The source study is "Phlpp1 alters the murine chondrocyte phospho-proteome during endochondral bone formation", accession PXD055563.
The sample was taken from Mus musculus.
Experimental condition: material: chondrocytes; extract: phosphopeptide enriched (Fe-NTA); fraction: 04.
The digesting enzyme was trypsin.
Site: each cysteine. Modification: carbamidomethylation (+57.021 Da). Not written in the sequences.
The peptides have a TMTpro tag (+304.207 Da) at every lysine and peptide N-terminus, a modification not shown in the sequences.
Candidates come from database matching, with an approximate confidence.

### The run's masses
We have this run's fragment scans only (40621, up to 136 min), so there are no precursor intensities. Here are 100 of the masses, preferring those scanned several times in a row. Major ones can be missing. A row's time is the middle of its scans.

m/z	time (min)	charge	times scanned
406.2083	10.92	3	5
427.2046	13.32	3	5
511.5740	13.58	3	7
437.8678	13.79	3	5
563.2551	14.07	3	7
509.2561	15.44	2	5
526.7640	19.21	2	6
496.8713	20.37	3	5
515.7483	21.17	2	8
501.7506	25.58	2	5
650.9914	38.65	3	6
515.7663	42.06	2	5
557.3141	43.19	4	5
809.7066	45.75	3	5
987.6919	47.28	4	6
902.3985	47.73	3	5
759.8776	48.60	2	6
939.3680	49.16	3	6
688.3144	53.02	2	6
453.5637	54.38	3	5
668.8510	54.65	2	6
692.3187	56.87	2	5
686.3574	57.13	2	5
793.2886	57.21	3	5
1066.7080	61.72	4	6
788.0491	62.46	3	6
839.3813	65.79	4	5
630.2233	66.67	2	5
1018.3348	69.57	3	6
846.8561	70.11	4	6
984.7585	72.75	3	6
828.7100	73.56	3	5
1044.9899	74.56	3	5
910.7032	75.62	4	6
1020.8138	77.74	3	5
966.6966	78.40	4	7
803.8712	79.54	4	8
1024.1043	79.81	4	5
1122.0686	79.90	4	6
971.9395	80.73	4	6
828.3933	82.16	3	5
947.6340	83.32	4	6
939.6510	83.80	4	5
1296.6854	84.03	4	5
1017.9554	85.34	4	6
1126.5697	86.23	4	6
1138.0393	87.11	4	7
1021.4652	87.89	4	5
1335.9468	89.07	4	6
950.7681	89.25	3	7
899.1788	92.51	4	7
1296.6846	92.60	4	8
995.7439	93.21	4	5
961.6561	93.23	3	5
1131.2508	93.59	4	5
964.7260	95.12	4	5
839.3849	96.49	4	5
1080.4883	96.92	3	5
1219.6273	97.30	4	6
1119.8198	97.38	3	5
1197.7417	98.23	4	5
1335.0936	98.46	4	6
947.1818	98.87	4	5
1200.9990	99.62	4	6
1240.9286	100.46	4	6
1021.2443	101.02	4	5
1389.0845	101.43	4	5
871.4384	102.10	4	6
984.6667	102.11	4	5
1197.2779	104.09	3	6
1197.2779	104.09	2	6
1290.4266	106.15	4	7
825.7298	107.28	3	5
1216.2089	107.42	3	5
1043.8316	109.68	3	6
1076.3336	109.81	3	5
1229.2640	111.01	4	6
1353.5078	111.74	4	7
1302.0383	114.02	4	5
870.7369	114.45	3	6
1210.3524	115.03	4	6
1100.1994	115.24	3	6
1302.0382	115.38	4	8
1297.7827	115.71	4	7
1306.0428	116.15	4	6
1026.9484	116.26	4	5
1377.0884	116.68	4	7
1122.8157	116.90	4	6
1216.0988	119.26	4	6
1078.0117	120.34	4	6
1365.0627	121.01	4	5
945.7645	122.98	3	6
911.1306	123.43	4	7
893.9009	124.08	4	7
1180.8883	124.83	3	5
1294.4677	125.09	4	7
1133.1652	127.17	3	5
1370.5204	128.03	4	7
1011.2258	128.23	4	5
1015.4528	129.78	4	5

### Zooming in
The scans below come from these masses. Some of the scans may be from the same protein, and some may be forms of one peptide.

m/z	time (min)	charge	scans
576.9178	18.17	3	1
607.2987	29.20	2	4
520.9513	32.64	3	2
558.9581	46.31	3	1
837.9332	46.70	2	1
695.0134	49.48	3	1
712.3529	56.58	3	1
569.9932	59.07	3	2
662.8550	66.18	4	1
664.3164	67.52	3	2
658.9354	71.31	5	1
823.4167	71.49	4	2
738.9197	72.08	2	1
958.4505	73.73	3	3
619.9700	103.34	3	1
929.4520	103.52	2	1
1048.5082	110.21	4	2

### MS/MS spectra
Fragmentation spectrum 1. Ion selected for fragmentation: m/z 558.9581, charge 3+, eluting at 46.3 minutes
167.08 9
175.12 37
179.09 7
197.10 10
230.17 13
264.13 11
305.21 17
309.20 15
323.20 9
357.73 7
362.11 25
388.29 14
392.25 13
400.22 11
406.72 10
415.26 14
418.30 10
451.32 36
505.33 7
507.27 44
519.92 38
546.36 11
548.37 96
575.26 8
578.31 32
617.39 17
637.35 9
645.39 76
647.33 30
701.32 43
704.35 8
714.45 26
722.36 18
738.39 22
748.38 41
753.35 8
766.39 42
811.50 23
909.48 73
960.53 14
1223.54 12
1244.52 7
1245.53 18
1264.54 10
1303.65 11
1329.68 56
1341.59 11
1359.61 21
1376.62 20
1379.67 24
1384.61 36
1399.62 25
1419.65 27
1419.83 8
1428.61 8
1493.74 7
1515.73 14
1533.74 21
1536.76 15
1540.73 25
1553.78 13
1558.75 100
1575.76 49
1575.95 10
Putative peptide: SDASTPPS(+79.97)PK, 0.99
Protein: Calnexin (Canx, P35564)
Identified fragments:
* 305.21 = intact tag
* 309.20 = y3-H3PO4++
* 357.73 = y4-H3PO4++
* 362.11 = internal PPS(+79.97)
* 392.25 = b1
* 406.72 = y4++
* 451.32 = y1
* 507.27 = b2
* 548.37 = y2
* 578.31 = b3
* 617.39 = y3-H3PO4
* 647.33 = b4-H2O
* 714.45 = y4-H3PO4
* 738.39 = a5
* 748.38 = b5-H2O
* 766.39 = b5
* 811.50 = y5-H3PO4
* 909.48 = y5

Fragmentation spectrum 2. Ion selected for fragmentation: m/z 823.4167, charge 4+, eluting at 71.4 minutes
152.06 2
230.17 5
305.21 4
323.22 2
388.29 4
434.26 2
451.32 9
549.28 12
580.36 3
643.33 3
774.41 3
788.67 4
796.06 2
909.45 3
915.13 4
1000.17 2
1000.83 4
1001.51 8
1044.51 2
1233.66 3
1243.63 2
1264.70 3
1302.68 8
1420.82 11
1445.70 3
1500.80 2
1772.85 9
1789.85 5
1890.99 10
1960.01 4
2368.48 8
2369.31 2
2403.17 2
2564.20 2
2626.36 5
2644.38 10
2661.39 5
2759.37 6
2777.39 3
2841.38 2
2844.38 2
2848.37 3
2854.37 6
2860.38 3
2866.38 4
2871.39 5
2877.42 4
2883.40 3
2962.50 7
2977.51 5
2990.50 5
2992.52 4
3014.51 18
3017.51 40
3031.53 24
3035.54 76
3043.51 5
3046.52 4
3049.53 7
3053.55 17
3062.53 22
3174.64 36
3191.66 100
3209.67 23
Putative peptide: EDQRFPRS(+79.97)PEEDQQAFRPLEK, 0.90
Protein: Nestin (Nes, Q6P5H2)
Identified fragments:
* 305.21 = intact tag
* 434.26 = b1
* 451.32 = y1
* 549.28 = b2
* 580.36 = y2
* 1233.66 = b7
* 1302.68 = b8-H3PO4
* 1420.82 = y9
* 1772.85 = b12-H3PO4
* 1890.99 = y13
* 1960.01 = y14-H3PO4
* 2403.17 = b17-H3PO4
* 2644.38 = y19-H3PO4

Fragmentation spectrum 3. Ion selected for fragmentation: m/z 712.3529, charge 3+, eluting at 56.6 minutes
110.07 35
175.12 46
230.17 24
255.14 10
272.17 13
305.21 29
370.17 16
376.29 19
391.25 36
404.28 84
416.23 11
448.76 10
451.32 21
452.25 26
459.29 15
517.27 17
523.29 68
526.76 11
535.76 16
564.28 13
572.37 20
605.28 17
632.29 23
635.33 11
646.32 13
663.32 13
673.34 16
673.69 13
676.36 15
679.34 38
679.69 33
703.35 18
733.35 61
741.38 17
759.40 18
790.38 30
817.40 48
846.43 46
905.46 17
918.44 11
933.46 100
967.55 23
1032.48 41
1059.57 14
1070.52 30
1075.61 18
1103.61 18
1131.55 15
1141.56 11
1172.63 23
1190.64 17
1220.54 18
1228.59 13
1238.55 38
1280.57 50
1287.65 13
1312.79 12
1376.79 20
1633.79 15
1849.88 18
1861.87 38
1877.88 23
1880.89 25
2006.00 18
Putative peptide: VPAAS(+79.97)PSAHSISASTPDR, 0.98
Protein: Serine/threonine-protein kinase MARK1 (Mark1, Q8VHJ5)
Identified fragments:
* 110.07 = H immonium
* 175.12 = y1
* 305.21 = intact tag
* 370.17 = y3-NH3
* 376.29 = a1
* 404.28 = b1
* 526.76 = y10-H2O++
* 535.76 = y10++
* 572.37 = b3
* 646.32 = y6
* 663.32 = y13++
* 679.69 = p-H3PO4+++
* 733.35 = y7
* 817.40 = y17-H3PO4++
* 846.43 = y8
* 933.46 = y9
* 967.55 = b8-H3PO4
* 1070.52 = y10
* 1141.56 = y11
* 1228.59 = y12
* 1633.79 = y17-H3PO4

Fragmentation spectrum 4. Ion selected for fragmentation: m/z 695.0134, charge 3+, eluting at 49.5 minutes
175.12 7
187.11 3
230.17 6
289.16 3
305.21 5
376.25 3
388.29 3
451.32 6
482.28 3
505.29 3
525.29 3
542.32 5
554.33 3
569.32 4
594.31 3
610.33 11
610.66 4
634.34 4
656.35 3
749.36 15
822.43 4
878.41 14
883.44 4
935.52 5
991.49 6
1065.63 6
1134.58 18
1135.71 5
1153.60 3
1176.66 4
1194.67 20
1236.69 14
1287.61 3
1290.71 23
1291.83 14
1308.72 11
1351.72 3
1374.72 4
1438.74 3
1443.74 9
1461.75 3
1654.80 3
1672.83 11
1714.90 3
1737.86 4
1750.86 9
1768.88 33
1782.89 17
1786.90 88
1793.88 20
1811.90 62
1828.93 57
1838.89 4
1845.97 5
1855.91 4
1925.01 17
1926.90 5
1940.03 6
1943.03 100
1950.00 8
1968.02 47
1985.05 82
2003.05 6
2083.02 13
Putative peptide: AEEDEILNRS(+79.97)PRNR, 0.90
Protein: Calnexin (Canx, P35564)
Identified fragments:
* 175.12 = y1
* 289.16 = y2
* 305.21 = intact tag
* 376.25 = b1
* 505.29 = b2
* 525.29 = y4-NH3
* 542.32 = y4
* 554.33 = y9-H3PO4++
* 594.31 = y9-H2O++
* 634.34 = b3
* 749.36 = b4
* 878.41 = b5
* 991.49 = b6
* 1236.69 = y10-H3PO4
* 1351.72 = y11-H3PO4
* 1374.72 = b9
* 1443.74 = b10-H3PO4
* 2083.02 = p

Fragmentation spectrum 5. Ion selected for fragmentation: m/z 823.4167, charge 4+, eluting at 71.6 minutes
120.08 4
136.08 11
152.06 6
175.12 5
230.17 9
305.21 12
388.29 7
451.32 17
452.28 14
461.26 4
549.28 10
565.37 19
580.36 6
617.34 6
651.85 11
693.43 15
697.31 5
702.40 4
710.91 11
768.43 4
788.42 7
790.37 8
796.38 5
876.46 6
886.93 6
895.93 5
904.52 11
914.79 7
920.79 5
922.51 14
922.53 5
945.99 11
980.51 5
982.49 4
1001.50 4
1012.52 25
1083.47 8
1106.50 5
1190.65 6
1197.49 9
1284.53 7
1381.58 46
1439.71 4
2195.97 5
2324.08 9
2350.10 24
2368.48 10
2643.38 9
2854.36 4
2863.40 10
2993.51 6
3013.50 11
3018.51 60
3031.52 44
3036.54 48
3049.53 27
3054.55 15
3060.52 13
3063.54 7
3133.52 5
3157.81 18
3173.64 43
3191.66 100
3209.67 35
Same precursor as scan 2 and at about the same time. The peaks in common include that scan's b2, y1 and y2.
Putative peptide: EDQRFPRS(+79.97)PEEDQQAFRPLEK, 0.90
Protein: Nestin (Nes, Q6P5H2)
Identified fragments:
* 120.08 = F immonium
* 305.21 = intact tag
* 451.32 = y1
* 549.28 = b2
* 580.36 = y2
* 617.34 = b7++
* 651.85 = b8-H3PO4++
* 702.40 = y9-NH3++
* 710.91 = y9++
* 768.43 = y10++
* 886.93 = b12-H3PO4++
* 914.79 = y19+++
* 945.99 = y13++
* 980.51 = b5

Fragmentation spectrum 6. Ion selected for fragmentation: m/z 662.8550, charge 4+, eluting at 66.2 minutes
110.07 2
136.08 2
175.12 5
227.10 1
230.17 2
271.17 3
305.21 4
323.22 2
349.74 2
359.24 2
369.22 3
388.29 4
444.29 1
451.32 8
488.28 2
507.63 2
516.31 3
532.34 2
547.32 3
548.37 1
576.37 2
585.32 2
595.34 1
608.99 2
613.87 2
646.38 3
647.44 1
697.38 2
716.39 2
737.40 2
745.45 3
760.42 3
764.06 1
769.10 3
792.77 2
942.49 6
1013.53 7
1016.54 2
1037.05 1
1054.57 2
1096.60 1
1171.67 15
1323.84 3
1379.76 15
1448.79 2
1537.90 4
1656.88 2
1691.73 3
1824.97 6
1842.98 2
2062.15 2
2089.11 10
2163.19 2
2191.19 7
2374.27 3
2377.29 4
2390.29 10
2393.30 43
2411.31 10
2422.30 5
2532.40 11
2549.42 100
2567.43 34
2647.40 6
Putative peptide: RPPAPAHAS(+79.97)PIRAPEVEELAR, 0.99
Protein: Nestin (Nes, Q6P5H2)
Identified fragments:
* 110.07 = H immonium
* 175.12 = y1
* 271.17 = b2-NH3++
* 305.21 = intact tag
* 359.24 = y3
* 488.28 = y4
* 516.31 = b7++
* 585.32 = y10++
* 716.39 = y6
* 760.42 = y14-H3PO4++
* 764.06 = b18+++
* 942.49 = y8
* 1013.53 = y9
* 1016.54 = b16++
* 1096.60 = b18-H3PO4++
* 1171.67 = b9-H3PO4
* 1379.76 = y12
* 1448.79 = y13-H3PO4
* 1537.90 = b12-H3PO4
* 1656.88 = y15-H3PO4
* 1824.97 = y17-H3PO4

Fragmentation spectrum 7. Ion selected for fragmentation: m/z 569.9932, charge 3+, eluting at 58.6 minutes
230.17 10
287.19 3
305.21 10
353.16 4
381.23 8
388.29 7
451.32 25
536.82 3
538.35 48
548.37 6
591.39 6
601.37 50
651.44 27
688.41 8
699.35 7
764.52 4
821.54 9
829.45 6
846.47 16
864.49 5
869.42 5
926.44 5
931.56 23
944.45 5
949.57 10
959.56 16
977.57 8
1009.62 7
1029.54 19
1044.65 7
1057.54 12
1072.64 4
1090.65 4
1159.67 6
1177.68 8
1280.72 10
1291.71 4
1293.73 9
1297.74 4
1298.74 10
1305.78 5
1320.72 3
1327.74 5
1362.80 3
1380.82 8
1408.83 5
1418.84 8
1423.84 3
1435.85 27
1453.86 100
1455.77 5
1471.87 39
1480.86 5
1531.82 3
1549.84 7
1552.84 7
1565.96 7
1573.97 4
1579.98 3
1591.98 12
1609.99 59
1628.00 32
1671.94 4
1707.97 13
Putative peptide: RGT(+79.97)STGIISK, 0.95
Protein: Serine/threonine-protein kinase MARK1 (Mark1, Q8VHJ5)
Identified fragments:
* 305.21 = intact tag
* 451.32 = y1
* 536.82 = b8-H3PO4++
* 538.35 = y2
* 601.37 = b3-H3PO4
* 651.44 = y3
* 688.41 = b4-H3PO4
* 699.35 = b3
* 764.52 = y4
* 821.54 = y5
* 846.47 = b6-H3PO4
* 869.42 = b5-H2O
* 926.44 = b6-H2O
* 944.45 = b6
* 959.56 = b7-H3PO4
* 1009.62 = y7
* 1029.54 = a7
* 1057.54 = b7
* 1072.64 = b8-H3PO4
* 1159.67 = b9-H3PO4
* 1707.97 = p

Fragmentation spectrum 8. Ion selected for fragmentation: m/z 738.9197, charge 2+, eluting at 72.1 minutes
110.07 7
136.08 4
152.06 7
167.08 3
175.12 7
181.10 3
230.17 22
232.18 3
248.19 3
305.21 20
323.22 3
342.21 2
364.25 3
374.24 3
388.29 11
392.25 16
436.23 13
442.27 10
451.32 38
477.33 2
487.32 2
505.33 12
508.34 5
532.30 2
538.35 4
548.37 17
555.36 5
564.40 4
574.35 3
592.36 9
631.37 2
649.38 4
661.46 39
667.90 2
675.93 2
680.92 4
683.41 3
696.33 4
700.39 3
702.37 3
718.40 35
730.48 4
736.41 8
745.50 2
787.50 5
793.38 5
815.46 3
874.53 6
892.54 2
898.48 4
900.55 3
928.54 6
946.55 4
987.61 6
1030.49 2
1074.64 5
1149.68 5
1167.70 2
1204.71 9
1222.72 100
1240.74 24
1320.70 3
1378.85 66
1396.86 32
Putative peptide: SLSLS(+79.97)PGK, 0.70
Protein: IgG3 (IGHG3, A0A4E9FT70), if the peptide is right
Identified fragments:
* 305.21 = intact tag
* 364.25 = a1
* 392.25 = b1
* 451.32 = y1
* 477.33 = a2
* 487.32 = b2-H2O
* 505.33 = b2
* 508.34 = y2
* 574.35 = b3-H2O
* 592.36 = b3
* 787.50 = y5-H3PO4
* 874.53 = y6-H3PO4
* 928.54 = b7-H3PO4
* 987.61 = y7-H3PO4

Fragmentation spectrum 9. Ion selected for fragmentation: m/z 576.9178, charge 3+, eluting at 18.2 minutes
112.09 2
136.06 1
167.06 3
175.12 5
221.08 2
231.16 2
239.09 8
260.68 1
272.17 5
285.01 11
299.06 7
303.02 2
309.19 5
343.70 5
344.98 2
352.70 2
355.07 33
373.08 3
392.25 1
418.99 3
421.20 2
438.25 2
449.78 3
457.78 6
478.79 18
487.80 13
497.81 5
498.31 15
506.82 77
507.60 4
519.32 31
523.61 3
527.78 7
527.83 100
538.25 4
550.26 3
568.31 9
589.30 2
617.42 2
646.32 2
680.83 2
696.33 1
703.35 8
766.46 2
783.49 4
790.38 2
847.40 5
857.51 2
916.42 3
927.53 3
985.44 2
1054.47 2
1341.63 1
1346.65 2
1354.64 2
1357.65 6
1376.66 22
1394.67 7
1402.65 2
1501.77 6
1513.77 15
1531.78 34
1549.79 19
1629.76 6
Putative peptide: RSS(+79.97)S(+79.97)GSGGGGATGAR, 0.50; else RS(+79.97)SS(+79.97)GSGGGGATGAR, 0.35
The site of the modification is ambiguous.
Protein: CUE domain-containing protein 1 (Cuedc1, Q8R3V6)
Identified fragments for the first candidate:
* 112.09 = R-NH3 immonium
* 175.12 = y1
* 231.16 = b1++
* 309.19 = b3-H3PO4++
* 421.20 = b5-H3PO4++
* 589.30 = y7
* 646.32 = y8
* 703.35 = y9
* 790.38 = y10
* 847.40 = y11
* 916.42 = y12-H3PO4
* 985.44 = b7-H3PO4

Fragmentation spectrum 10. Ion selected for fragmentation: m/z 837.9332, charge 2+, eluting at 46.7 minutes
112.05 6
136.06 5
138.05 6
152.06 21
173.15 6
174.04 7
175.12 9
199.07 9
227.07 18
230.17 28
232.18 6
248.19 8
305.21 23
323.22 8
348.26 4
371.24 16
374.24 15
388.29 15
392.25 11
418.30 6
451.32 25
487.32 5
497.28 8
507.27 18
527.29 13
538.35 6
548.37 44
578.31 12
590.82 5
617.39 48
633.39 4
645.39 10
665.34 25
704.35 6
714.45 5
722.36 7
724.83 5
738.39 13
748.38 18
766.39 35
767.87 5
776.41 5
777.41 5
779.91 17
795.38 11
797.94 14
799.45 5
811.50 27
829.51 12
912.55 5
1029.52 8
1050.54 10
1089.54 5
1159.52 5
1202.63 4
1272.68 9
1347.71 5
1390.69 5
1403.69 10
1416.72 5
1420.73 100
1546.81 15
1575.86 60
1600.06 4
Same neutral mass as scan 1, at another charge and at about the same time. Recurring here: scan 1's b1, b2, b3, b5, y1 and y2.
Putative peptide: SDASTPPS(+79.97)PK, 0.99
Protein: Calnexin (Canx, P35564)
Identified fragments:
* 305.21 = intact tag
* 392.25 = b1
* 451.32 = y1
* 507.27 = b2
* 548.37 = y2
* 578.31 = b3
* 617.39 = y3-H3PO4
* 665.34 = b4
* 714.45 = y4-H3PO4
* 738.39 = a5
* 748.38 = b5-H2O
* 766.39 = b5
* 811.50 = y5-H3PO4
* 912.55 = y6-H3PO4
* 1029.52 = b8-H3PO4

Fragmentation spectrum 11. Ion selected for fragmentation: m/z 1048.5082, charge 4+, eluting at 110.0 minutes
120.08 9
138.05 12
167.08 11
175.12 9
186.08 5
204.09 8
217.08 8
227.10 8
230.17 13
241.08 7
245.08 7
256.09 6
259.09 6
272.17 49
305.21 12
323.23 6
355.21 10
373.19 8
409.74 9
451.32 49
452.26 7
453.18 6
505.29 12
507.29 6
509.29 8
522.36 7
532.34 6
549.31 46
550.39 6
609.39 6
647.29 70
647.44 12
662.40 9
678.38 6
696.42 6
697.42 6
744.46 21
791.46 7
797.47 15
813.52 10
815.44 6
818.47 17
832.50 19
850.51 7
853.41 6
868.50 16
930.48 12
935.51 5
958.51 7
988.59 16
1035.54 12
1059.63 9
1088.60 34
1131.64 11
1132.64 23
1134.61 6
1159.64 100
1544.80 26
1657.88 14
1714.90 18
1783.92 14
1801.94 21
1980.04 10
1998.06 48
Putative peptide: RLEDQAAAPSSGGLGSLT(+79.97)PS(+79.97)AAGSTSSLAGVGLLPPT(+79.97)PR, 0.15; else RLEDQAAAPSSGGLGSLT(+79.97)PSAAGSTSS(+79.97)LAGVGLLPPT(+79.97)PR, 0.15; else RLEDQAAAPSSGGLGSLT(+79.97)PSAAGS(+79.97)TSSLAGVGLLPPT(+79.97)PR, 0.15; else RLEDQAAAPSSGGLGSLT(+79.97)PSAAGSTS(+79.97)SLAGVGLLPPT(+79.97)PR, 0.15
The site of the modification is ambiguous.
Protein: KN motif and ankyrin repeat domain-containing protein 2 (Kank2, Q8BX02), if the peptide is right
Identified fragments for the first candidate:
* 175.12 = y1
* 217.08 = internal ED-CO
* 245.08 = internal ED
* 272.17 = y2
* 305.21 = intact tag
* 355.21 = y3-H3PO4
* 409.74 = b4++
* 452.26 = y4-H3PO4
* 453.18 = y3
* 509.29 = b6++
* 549.31 = y5-H3PO4
* 647.29 = y5
* 662.40 = y6-H3PO4
* 818.47 = b4
* 832.50 = y8-H3PO4
* 930.48 = y8
* 988.59 = y10-H3PO4
* 1059.63 = y11-H3PO4
* 1088.60 = b7
* 1131.64 = a8
* 1159.64 = b8
* 1544.80 = b13
* 1657.88 = b14
* 1714.90 = b15
* 1783.92 = b16-H2O
* 1801.94 = b16
* 1998.06 = b18-H3PO4

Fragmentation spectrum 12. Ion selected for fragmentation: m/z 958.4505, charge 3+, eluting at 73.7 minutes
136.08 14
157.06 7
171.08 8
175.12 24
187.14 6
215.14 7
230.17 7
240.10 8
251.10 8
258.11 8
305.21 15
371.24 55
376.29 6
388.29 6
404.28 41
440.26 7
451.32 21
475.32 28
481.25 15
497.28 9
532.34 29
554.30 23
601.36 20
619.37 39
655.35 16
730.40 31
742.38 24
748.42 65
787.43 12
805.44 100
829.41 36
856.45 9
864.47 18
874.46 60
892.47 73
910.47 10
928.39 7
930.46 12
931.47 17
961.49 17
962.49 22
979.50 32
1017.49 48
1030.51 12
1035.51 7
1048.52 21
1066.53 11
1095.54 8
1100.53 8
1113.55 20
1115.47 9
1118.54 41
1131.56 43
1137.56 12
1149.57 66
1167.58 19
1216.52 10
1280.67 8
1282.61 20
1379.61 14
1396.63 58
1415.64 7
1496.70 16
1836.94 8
Putative peptide: VAGSEGSSSTLVDYTSTSSTGGS(+79.97)PVR, 0.99
Protein: E3 ubiquitin-protein ligase RBBP6 (Rbbp6, P97868)
Identified fragments:
* 136.08 = Y immonium
* 175.12 = y1
* 187.14 = internal TL-CO
* 215.14 = internal TL
* 305.21 = intact tag
* 371.24 = y3
* 376.29 = a1
* 404.28 = b1
* 440.26 = y4-H3PO4
* 475.32 = b2
* 497.28 = y5-H3PO4
* 532.34 = b3
* 554.30 = y6-H3PO4
* 601.36 = b4-H2O
* 619.37 = b4
* 655.35 = y7-H3PO4
* 730.40 = b5-H2O
* 742.38 = y8-H3PO4
* 748.42 = b5
* 787.43 = b6-H2O
* 805.44 = b6
* 829.41 = y9-H3PO4
* 864.47 = a7
* 874.46 = b7-H2O
* 892.47 = b7
* 930.46 = y10-H3PO4
* 961.49 = b8-H2O
* 979.50 = b8
* 1017.49 = y11-H3PO4
* 1048.52 = b9-H2O
* 1066.53 = b9
* 1115.47 = y11
* 1118.54 = y12-H3PO4
* 1149.57 = b10-H2O
* 1167.58 = b10
* 1216.52 = y12
* 1280.67 = b11
* 1396.63 = y14-H3PO4

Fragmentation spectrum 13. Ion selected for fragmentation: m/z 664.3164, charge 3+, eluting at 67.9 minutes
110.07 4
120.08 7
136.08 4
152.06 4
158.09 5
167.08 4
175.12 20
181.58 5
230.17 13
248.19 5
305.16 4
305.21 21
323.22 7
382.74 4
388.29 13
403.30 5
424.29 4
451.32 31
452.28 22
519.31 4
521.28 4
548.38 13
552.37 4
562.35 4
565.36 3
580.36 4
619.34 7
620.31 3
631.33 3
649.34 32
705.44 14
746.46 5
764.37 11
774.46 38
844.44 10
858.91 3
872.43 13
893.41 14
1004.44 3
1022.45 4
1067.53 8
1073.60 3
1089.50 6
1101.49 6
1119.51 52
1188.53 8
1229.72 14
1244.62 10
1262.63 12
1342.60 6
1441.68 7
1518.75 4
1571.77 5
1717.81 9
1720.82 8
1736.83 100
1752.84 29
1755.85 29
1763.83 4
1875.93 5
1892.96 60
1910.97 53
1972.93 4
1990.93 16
Putative peptide: FPRS(+79.97)PEEDQQAFR, 0.99
Protein: Nestin (Nes, Q6P5H2)
Identified fragments:
* 120.08 = F immonium
* 158.09 = y1-NH3
* 175.12 = y1
* 305.16 = y2-NH3
* 305.21 = intact tag
* 424.29 = a1
* 452.28 = b1
* 521.28 = y4
* 649.34 = y5
* 705.44 = b3
* 764.37 = y6
* 774.46 = b4-H3PO4
* 844.44 = a4
* 872.43 = b4
* 893.41 = y7
* 1004.44 = y8-H2O
* 1022.45 = y8
* 1101.49 = y9-H2O
* 1119.51 = y9
* 1188.53 = y10-H3PO4
* 1244.62 = b8-H3PO4
* 1342.60 = b8
* 1441.68 = y12-H3PO4
* 1571.77 = b11-H3PO4
* 1990.93 = p

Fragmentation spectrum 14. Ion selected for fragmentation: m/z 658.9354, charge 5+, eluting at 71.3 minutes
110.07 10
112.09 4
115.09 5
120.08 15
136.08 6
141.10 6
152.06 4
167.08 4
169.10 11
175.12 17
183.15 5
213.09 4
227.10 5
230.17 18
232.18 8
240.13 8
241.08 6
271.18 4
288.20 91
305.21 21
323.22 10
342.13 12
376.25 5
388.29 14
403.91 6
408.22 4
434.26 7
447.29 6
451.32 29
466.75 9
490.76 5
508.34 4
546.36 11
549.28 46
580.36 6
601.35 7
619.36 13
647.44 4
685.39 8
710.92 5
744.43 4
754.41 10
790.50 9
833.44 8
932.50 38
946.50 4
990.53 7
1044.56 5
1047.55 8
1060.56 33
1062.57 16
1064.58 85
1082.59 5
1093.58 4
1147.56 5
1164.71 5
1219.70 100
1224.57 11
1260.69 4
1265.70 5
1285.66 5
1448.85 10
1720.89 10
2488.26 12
The same neutral mass as scan 2, in a different charge state and at about the same time. The peaks in common include scan 2's b1, b2, y1 and y2.
Putative peptide: EDQRFPRS(+79.97)PEEDQQAFRPLEK, 0.90
Protein: Nestin (Nes, Q6P5H2)
Identified fragments:
* 112.09 = R-NH3 immonium
* 120.08 = F immonium
* 305.21 = intact tag
* 408.22 = b4-H2O++
* 434.26 = b1
* 451.32 = y1
* 490.76 = b5++
* 549.28 = b2
* 580.36 = y2
* 710.92 = y9++
* 790.50 = y4
* 833.44 = b4
* 1147.56 = y16-NH3++
* 1164.71 = y7

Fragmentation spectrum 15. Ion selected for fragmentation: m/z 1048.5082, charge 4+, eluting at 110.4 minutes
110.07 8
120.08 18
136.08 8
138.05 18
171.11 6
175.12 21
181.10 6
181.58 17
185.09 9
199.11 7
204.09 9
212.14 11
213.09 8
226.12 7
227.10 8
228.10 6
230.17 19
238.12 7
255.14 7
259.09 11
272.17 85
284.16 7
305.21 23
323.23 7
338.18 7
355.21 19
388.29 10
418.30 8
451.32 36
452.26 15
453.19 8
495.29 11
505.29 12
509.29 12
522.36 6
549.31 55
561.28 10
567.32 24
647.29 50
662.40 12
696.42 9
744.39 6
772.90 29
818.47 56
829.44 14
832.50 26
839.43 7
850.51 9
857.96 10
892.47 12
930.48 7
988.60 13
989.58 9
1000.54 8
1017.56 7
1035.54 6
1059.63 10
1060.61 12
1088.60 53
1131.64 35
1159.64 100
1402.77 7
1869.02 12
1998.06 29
Putative peptide: RLEDQAAAPSSGGLGS(+79.97)LTPS(+79.97)AAGSTSSLAGVGLLPPT(+79.97)PR, 0.15; else RLEDQAAAPSSGGLGS(+79.97)LTPSAAGSTSS(+79.97)LAGVGLLPPT(+79.97)PR, 0.15; else RLEDQAAAPSSGGLGS(+79.97)LTPSAAGS(+79.97)TSSLAGVGLLPPT(+79.97)PR, 0.15; else RLEDQAAAPSSGGLGS(+79.97)LTPSAAGSTS(+79.97)SLAGVGLLPPT(+79.97)PR, 0.15
The site of the modification is ambiguous.
Protein: KN motif and ankyrin repeat domain-containing protein 2 (Kank2, Q8BX02), if the peptide is right
Identified fragments for the first candidate:
* 171.11 = internal GL
* 175.12 = y1
* 181.10 = internal TP-H2O
* 185.09 = internal PS
* 199.11 = internal TP
* 255.14 = y2-NH3
* 272.17 = y2
* 305.21 = intact tag
* 355.21 = y3-H3PO4
* 452.26 = y4-H3PO4
* 453.19 = y3
* 509.29 = b6++
* 549.31 = y5-H3PO4
* 647.29 = y5
* 662.40 = y6-H3PO4
* 744.39 = b12++
* 772.90 = b13++
* 818.47 = b4
* 829.44 = b14++
* 832.50 = y8-H3PO4
* 857.96 = b15++
* 892.47 = b16-H3PO4++
* 930.48 = y8
* 988.60 = y10-H3PO4
* 989.58 = a6
* 1000.54 = b6-NH3
* 1017.56 = b6
* 1059.63 = y11-H3PO4
* 1060.61 = a7
* 1088.60 = b7
* 1131.64 = a8
* 1159.64 = b8
* 1998.06 = b18-H3PO4

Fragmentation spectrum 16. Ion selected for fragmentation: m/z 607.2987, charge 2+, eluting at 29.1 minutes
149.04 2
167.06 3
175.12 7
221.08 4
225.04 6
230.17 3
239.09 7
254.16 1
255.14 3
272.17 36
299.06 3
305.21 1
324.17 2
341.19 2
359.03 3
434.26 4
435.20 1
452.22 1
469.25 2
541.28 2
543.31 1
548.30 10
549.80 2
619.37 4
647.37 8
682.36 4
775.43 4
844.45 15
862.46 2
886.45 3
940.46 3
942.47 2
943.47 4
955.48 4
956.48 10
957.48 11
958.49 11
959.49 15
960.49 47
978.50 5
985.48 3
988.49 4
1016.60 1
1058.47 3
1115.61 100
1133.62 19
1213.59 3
Putative peptide: ENVQS(+79.97)PR, 0.99
Protein: Nestin (Nes, Q6P5H2)
Identified fragments:
* 175.12 = y1
* 254.16 = y2-H2O
* 255.14 = y2-NH3
* 272.17 = y2
* 305.21 = intact tag
* 341.19 = y3-H3PO4
* 434.26 = b1
* 469.25 = y4-H3PO4
* 548.30 = b2
* 619.37 = a3
* 647.37 = b3
* 682.36 = y6-H3PO4
* 775.43 = b4
* 844.45 = b5-H3PO4
* 1213.59 = p

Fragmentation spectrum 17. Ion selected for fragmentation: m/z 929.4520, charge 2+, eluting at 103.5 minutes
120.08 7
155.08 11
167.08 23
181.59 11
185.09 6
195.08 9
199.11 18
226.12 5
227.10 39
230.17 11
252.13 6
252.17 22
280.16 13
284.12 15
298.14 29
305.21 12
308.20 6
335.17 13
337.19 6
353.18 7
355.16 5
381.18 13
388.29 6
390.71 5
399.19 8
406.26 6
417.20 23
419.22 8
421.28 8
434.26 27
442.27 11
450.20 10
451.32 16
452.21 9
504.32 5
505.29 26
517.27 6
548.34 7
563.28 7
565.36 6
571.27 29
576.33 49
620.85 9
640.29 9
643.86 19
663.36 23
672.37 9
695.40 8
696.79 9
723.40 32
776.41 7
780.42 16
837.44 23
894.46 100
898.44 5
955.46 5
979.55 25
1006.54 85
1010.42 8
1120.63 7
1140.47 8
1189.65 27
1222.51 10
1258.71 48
Putative peptide: EAAFGGGLLS(+79.97)PGPEAT, 0.99
Protein: Transcription factor RelB (Relb, Q04863)
Identified fragments:
* 120.08 = F immonium
* 252.13 = internal PGP
* 284.12 = internal GPE
* 298.14 = internal PEA
* 305.21 = intact tag
* 355.16 = internal GPEA
* 381.18 = internal PGPE
* 399.19 = y4-H2O
* 406.26 = a1
* 417.20 = y4
* 434.26 = b1
* 452.21 = internal PGPEA
* 505.29 = b2
* 548.34 = a3
* 571.27 = y6
* 576.33 = b3
* 640.29 = y7-H3PO4
* 695.40 = a4
* 723.40 = b4
* 780.42 = b5
* 837.44 = b6
* 894.46 = b7
* 1120.63 = b9
* 1189.65 = b10-H3PO4

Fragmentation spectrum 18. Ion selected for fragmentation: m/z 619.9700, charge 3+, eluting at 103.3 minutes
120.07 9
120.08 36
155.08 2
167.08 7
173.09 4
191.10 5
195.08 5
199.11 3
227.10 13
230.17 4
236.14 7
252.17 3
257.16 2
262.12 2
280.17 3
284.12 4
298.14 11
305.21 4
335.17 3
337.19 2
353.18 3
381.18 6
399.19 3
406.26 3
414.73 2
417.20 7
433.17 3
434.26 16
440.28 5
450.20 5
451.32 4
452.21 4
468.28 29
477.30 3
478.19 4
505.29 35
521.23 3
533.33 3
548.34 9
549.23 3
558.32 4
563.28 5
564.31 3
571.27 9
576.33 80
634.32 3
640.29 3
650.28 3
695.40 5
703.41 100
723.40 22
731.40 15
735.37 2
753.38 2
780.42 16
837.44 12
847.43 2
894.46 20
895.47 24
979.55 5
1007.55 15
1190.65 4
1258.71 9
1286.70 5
Same neutral mass as scan 17, at another charge and at about the same time. The peaks in common include that scan's b2, b3, b4, b5, b6, b7, y4 and y6.
Putative peptide: EAAFGGGLLS(+79.97)PGPEAT, 0.99
Protein: Transcription factor RelB (Relb, Q04863)
Identified fragments:
* 120.07 = y1
* 120.08 = F immonium
* 155.08 = internal PG
* 173.09 = y2-H2O
* 191.10 = y2
* 199.11 = internal PE-CO
* 227.10 = internal PE
* 262.12 = internal FGG
* 284.12 = internal GPE
* 298.14 = internal PEA
* 305.21 = intact tag
* 381.18 = internal PGPE
* 399.19 = y4-H2O
* 406.26 = a1
* 417.20 = y4
* 434.26 = b1
* 452.21 = internal PGPEA
* 477.30 = a2
* 505.29 = b2
* 548.34 = a3
* 558.32 = b3-H2O
* 571.27 = y6
* 576.33 = b3
* 640.29 = y7-H3PO4
* 695.40 = a4
* 723.40 = b4
* 753.38 = y8-H3PO4
* 780.42 = b5
* 837.44 = b6
* 894.46 = b7
* 979.55 = a8
* 1007.55 = b8
* 1286.70 = b11-H3PO4

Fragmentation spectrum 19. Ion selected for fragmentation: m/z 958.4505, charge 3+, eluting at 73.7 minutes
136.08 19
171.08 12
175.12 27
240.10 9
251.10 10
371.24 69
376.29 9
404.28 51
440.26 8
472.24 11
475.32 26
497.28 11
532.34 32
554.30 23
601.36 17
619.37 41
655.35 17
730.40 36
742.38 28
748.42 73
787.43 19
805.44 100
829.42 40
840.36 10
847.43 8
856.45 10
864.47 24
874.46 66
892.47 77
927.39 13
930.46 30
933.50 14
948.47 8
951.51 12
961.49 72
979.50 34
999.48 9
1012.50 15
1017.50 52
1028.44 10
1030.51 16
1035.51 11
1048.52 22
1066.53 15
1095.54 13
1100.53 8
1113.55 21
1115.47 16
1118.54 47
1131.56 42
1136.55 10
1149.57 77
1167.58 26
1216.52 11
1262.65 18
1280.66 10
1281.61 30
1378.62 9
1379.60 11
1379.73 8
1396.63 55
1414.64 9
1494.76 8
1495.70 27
The same precursor as scan 12 and at about the same time. The peaks in common include scan 12's b8, b9, b10, b11, y1, y3, y11 and y12.
Putative peptide: VAGSEGSSSTLVDYTSTSSTGGS(+79.97)PVR, 0.99
Protein: E3 ubiquitin-protein ligase RBBP6 (Rbbp6, P97868)
Identified fragments:
* 136.08 = Y immonium
* 175.12 = y1
* 371.24 = y3
* 376.29 = a1
* 404.28 = b1
* 440.26 = y4-H3PO4
* 475.32 = b2
* 497.28 = y5-H3PO4
* 532.34 = b3
* 554.30 = y6-H3PO4
* 601.36 = b4-H2O
* 619.37 = b4
* 655.35 = y7-H3PO4
* 730.40 = b5-H2O
* 742.38 = y8-H3PO4
* 748.42 = b5
* 787.43 = b6-H2O
* 805.44 = b6
* 829.42 = y9-H3PO4
* 840.36 = y8
* 864.47 = a7
* 874.46 = b7-H2O
* 892.47 = b7
* 927.39 = y9
* 930.46 = y10-H3PO4
* 951.51 = a8
* 961.49 = b8-H2O
* 979.50 = b8
* 1017.50 = y11-H3PO4
* 1028.44 = y10
* 1048.52 = b9-H2O
* 1066.53 = b9
* 1115.47 = y11
* 1118.54 = y12-H3PO4
* 1149.57 = b10-H2O
* 1167.58 = b10
* 1216.52 = y12
* 1262.65 = b11-H2O
* 1280.66 = b11
* 1281.61 = y13-H3PO4
* 1379.73 = b12
* 1396.63 = y14-H3PO4
* 1494.76 = b13
* 1495.70 = y15-H3PO4

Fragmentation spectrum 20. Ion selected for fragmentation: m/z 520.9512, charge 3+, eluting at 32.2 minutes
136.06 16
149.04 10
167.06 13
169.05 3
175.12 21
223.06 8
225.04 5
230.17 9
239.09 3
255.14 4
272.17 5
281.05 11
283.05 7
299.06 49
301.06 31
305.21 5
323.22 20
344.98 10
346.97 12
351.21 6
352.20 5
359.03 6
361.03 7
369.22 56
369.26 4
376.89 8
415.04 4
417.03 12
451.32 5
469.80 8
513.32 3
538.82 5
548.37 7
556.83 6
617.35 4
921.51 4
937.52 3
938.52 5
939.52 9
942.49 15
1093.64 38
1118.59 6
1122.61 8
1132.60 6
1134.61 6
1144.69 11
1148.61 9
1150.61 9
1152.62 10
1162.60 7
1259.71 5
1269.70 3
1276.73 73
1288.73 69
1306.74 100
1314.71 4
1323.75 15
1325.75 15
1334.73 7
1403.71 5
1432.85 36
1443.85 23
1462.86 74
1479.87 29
Putative peptide: KSNSS(+79.97)PPR, 0.95
Protein: E3 ubiquitin-protein ligase RBBP6 (Rbbp6, P97868)
Identified fragments:
* 175.12 = y1
* 255.14 = y2-NH3
* 272.17 = y2
* 305.21 = intact tag
* 351.21 = y3-H2O
* 352.20 = y3-NH3
* 369.22 = y3
* 369.26 = b1++
* 469.80 = b3++
* 513.32 = b4++

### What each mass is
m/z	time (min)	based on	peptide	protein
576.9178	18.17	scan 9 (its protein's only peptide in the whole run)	RSS(+79.97)S(+79.97)GSGGGGATGAR (site uncertain)	Cuedc1 (rests on one peptide)
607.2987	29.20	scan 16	ENVQS(+79.97)PR	Nes
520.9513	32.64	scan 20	KSNSS(+79.97)PPR	Rbbp6
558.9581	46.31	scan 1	SDASTPPS(+79.97)PK	Canx
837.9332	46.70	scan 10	SDASTPPS(+79.97)PK	Canx
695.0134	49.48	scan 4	AEEDEILNRS(+79.97)PRNR	Canx
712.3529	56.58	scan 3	VPAAS(+79.97)PSAHSISASTPDR	Mark1
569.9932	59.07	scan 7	RGT(+79.97)STGIISK	Mark1
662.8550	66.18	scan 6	RPPAPAHAS(+79.97)PIRAPEVEELAR	Nes
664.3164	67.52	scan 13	FPRS(+79.97)PEEDQQAFR	Nes
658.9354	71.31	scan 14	EDQRFPRS(+79.97)PEEDQQAFRPLEK	Nes
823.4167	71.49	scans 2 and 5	EDQRFPRS(+79.97)PEEDQQAFRPLEK	Nes
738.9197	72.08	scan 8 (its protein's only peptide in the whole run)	SLSLS(+79.97)PGK (uncertain)	IGHG3, if the peptide is right (rests on one peptide)
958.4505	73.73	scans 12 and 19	VAGSEGSSSTLVDYTSTSSTGGS(+79.97)PVR	Rbbp6
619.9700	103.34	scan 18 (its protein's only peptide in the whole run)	EAAFGGGLLS(+79.97)PGPEAT	Relb (rests on one peptide)
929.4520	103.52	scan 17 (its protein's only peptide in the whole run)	EAAFGGGLLS(+79.97)PGPEAT	Relb (rests on one peptide)
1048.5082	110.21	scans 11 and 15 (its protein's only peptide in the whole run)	RLEDQAAAPSSGGLGSLT(+79.97)PS(+79.97)AAGSTSSLAGVGLLPPT(+79.97)PR (only a guess)	Kank2, if the peptide is right (rests on one peptide)

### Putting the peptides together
- Scans 1, 4 and 10: 2 peptides of Calnexin (Canx, P35564). These scans cover residues 49-58 and 573-586 of its 591 residues.
- Scans 2, 5, 6, 13, 14 and 16: 4 peptides of Nestin (Nes, Q6P5H2). These scans cover residues 161-181, 681-701 and 890-896 of its 1864 residues.
- Scans 3 and 7: 2 peptides of Serine/threonine-protein kinase MARK1 (Mark1, Q8VHJ5). These scans cover residues 584-601 and 646-655 of its 795 residues.
- Scans 12, 19 and 20: 2 peptides of E3 ubiquitin-protein ligase RBBP6 (Rbbp6, P97868). These scans cover residues 1256-1281 and 1531-1538 of its 1790 residues.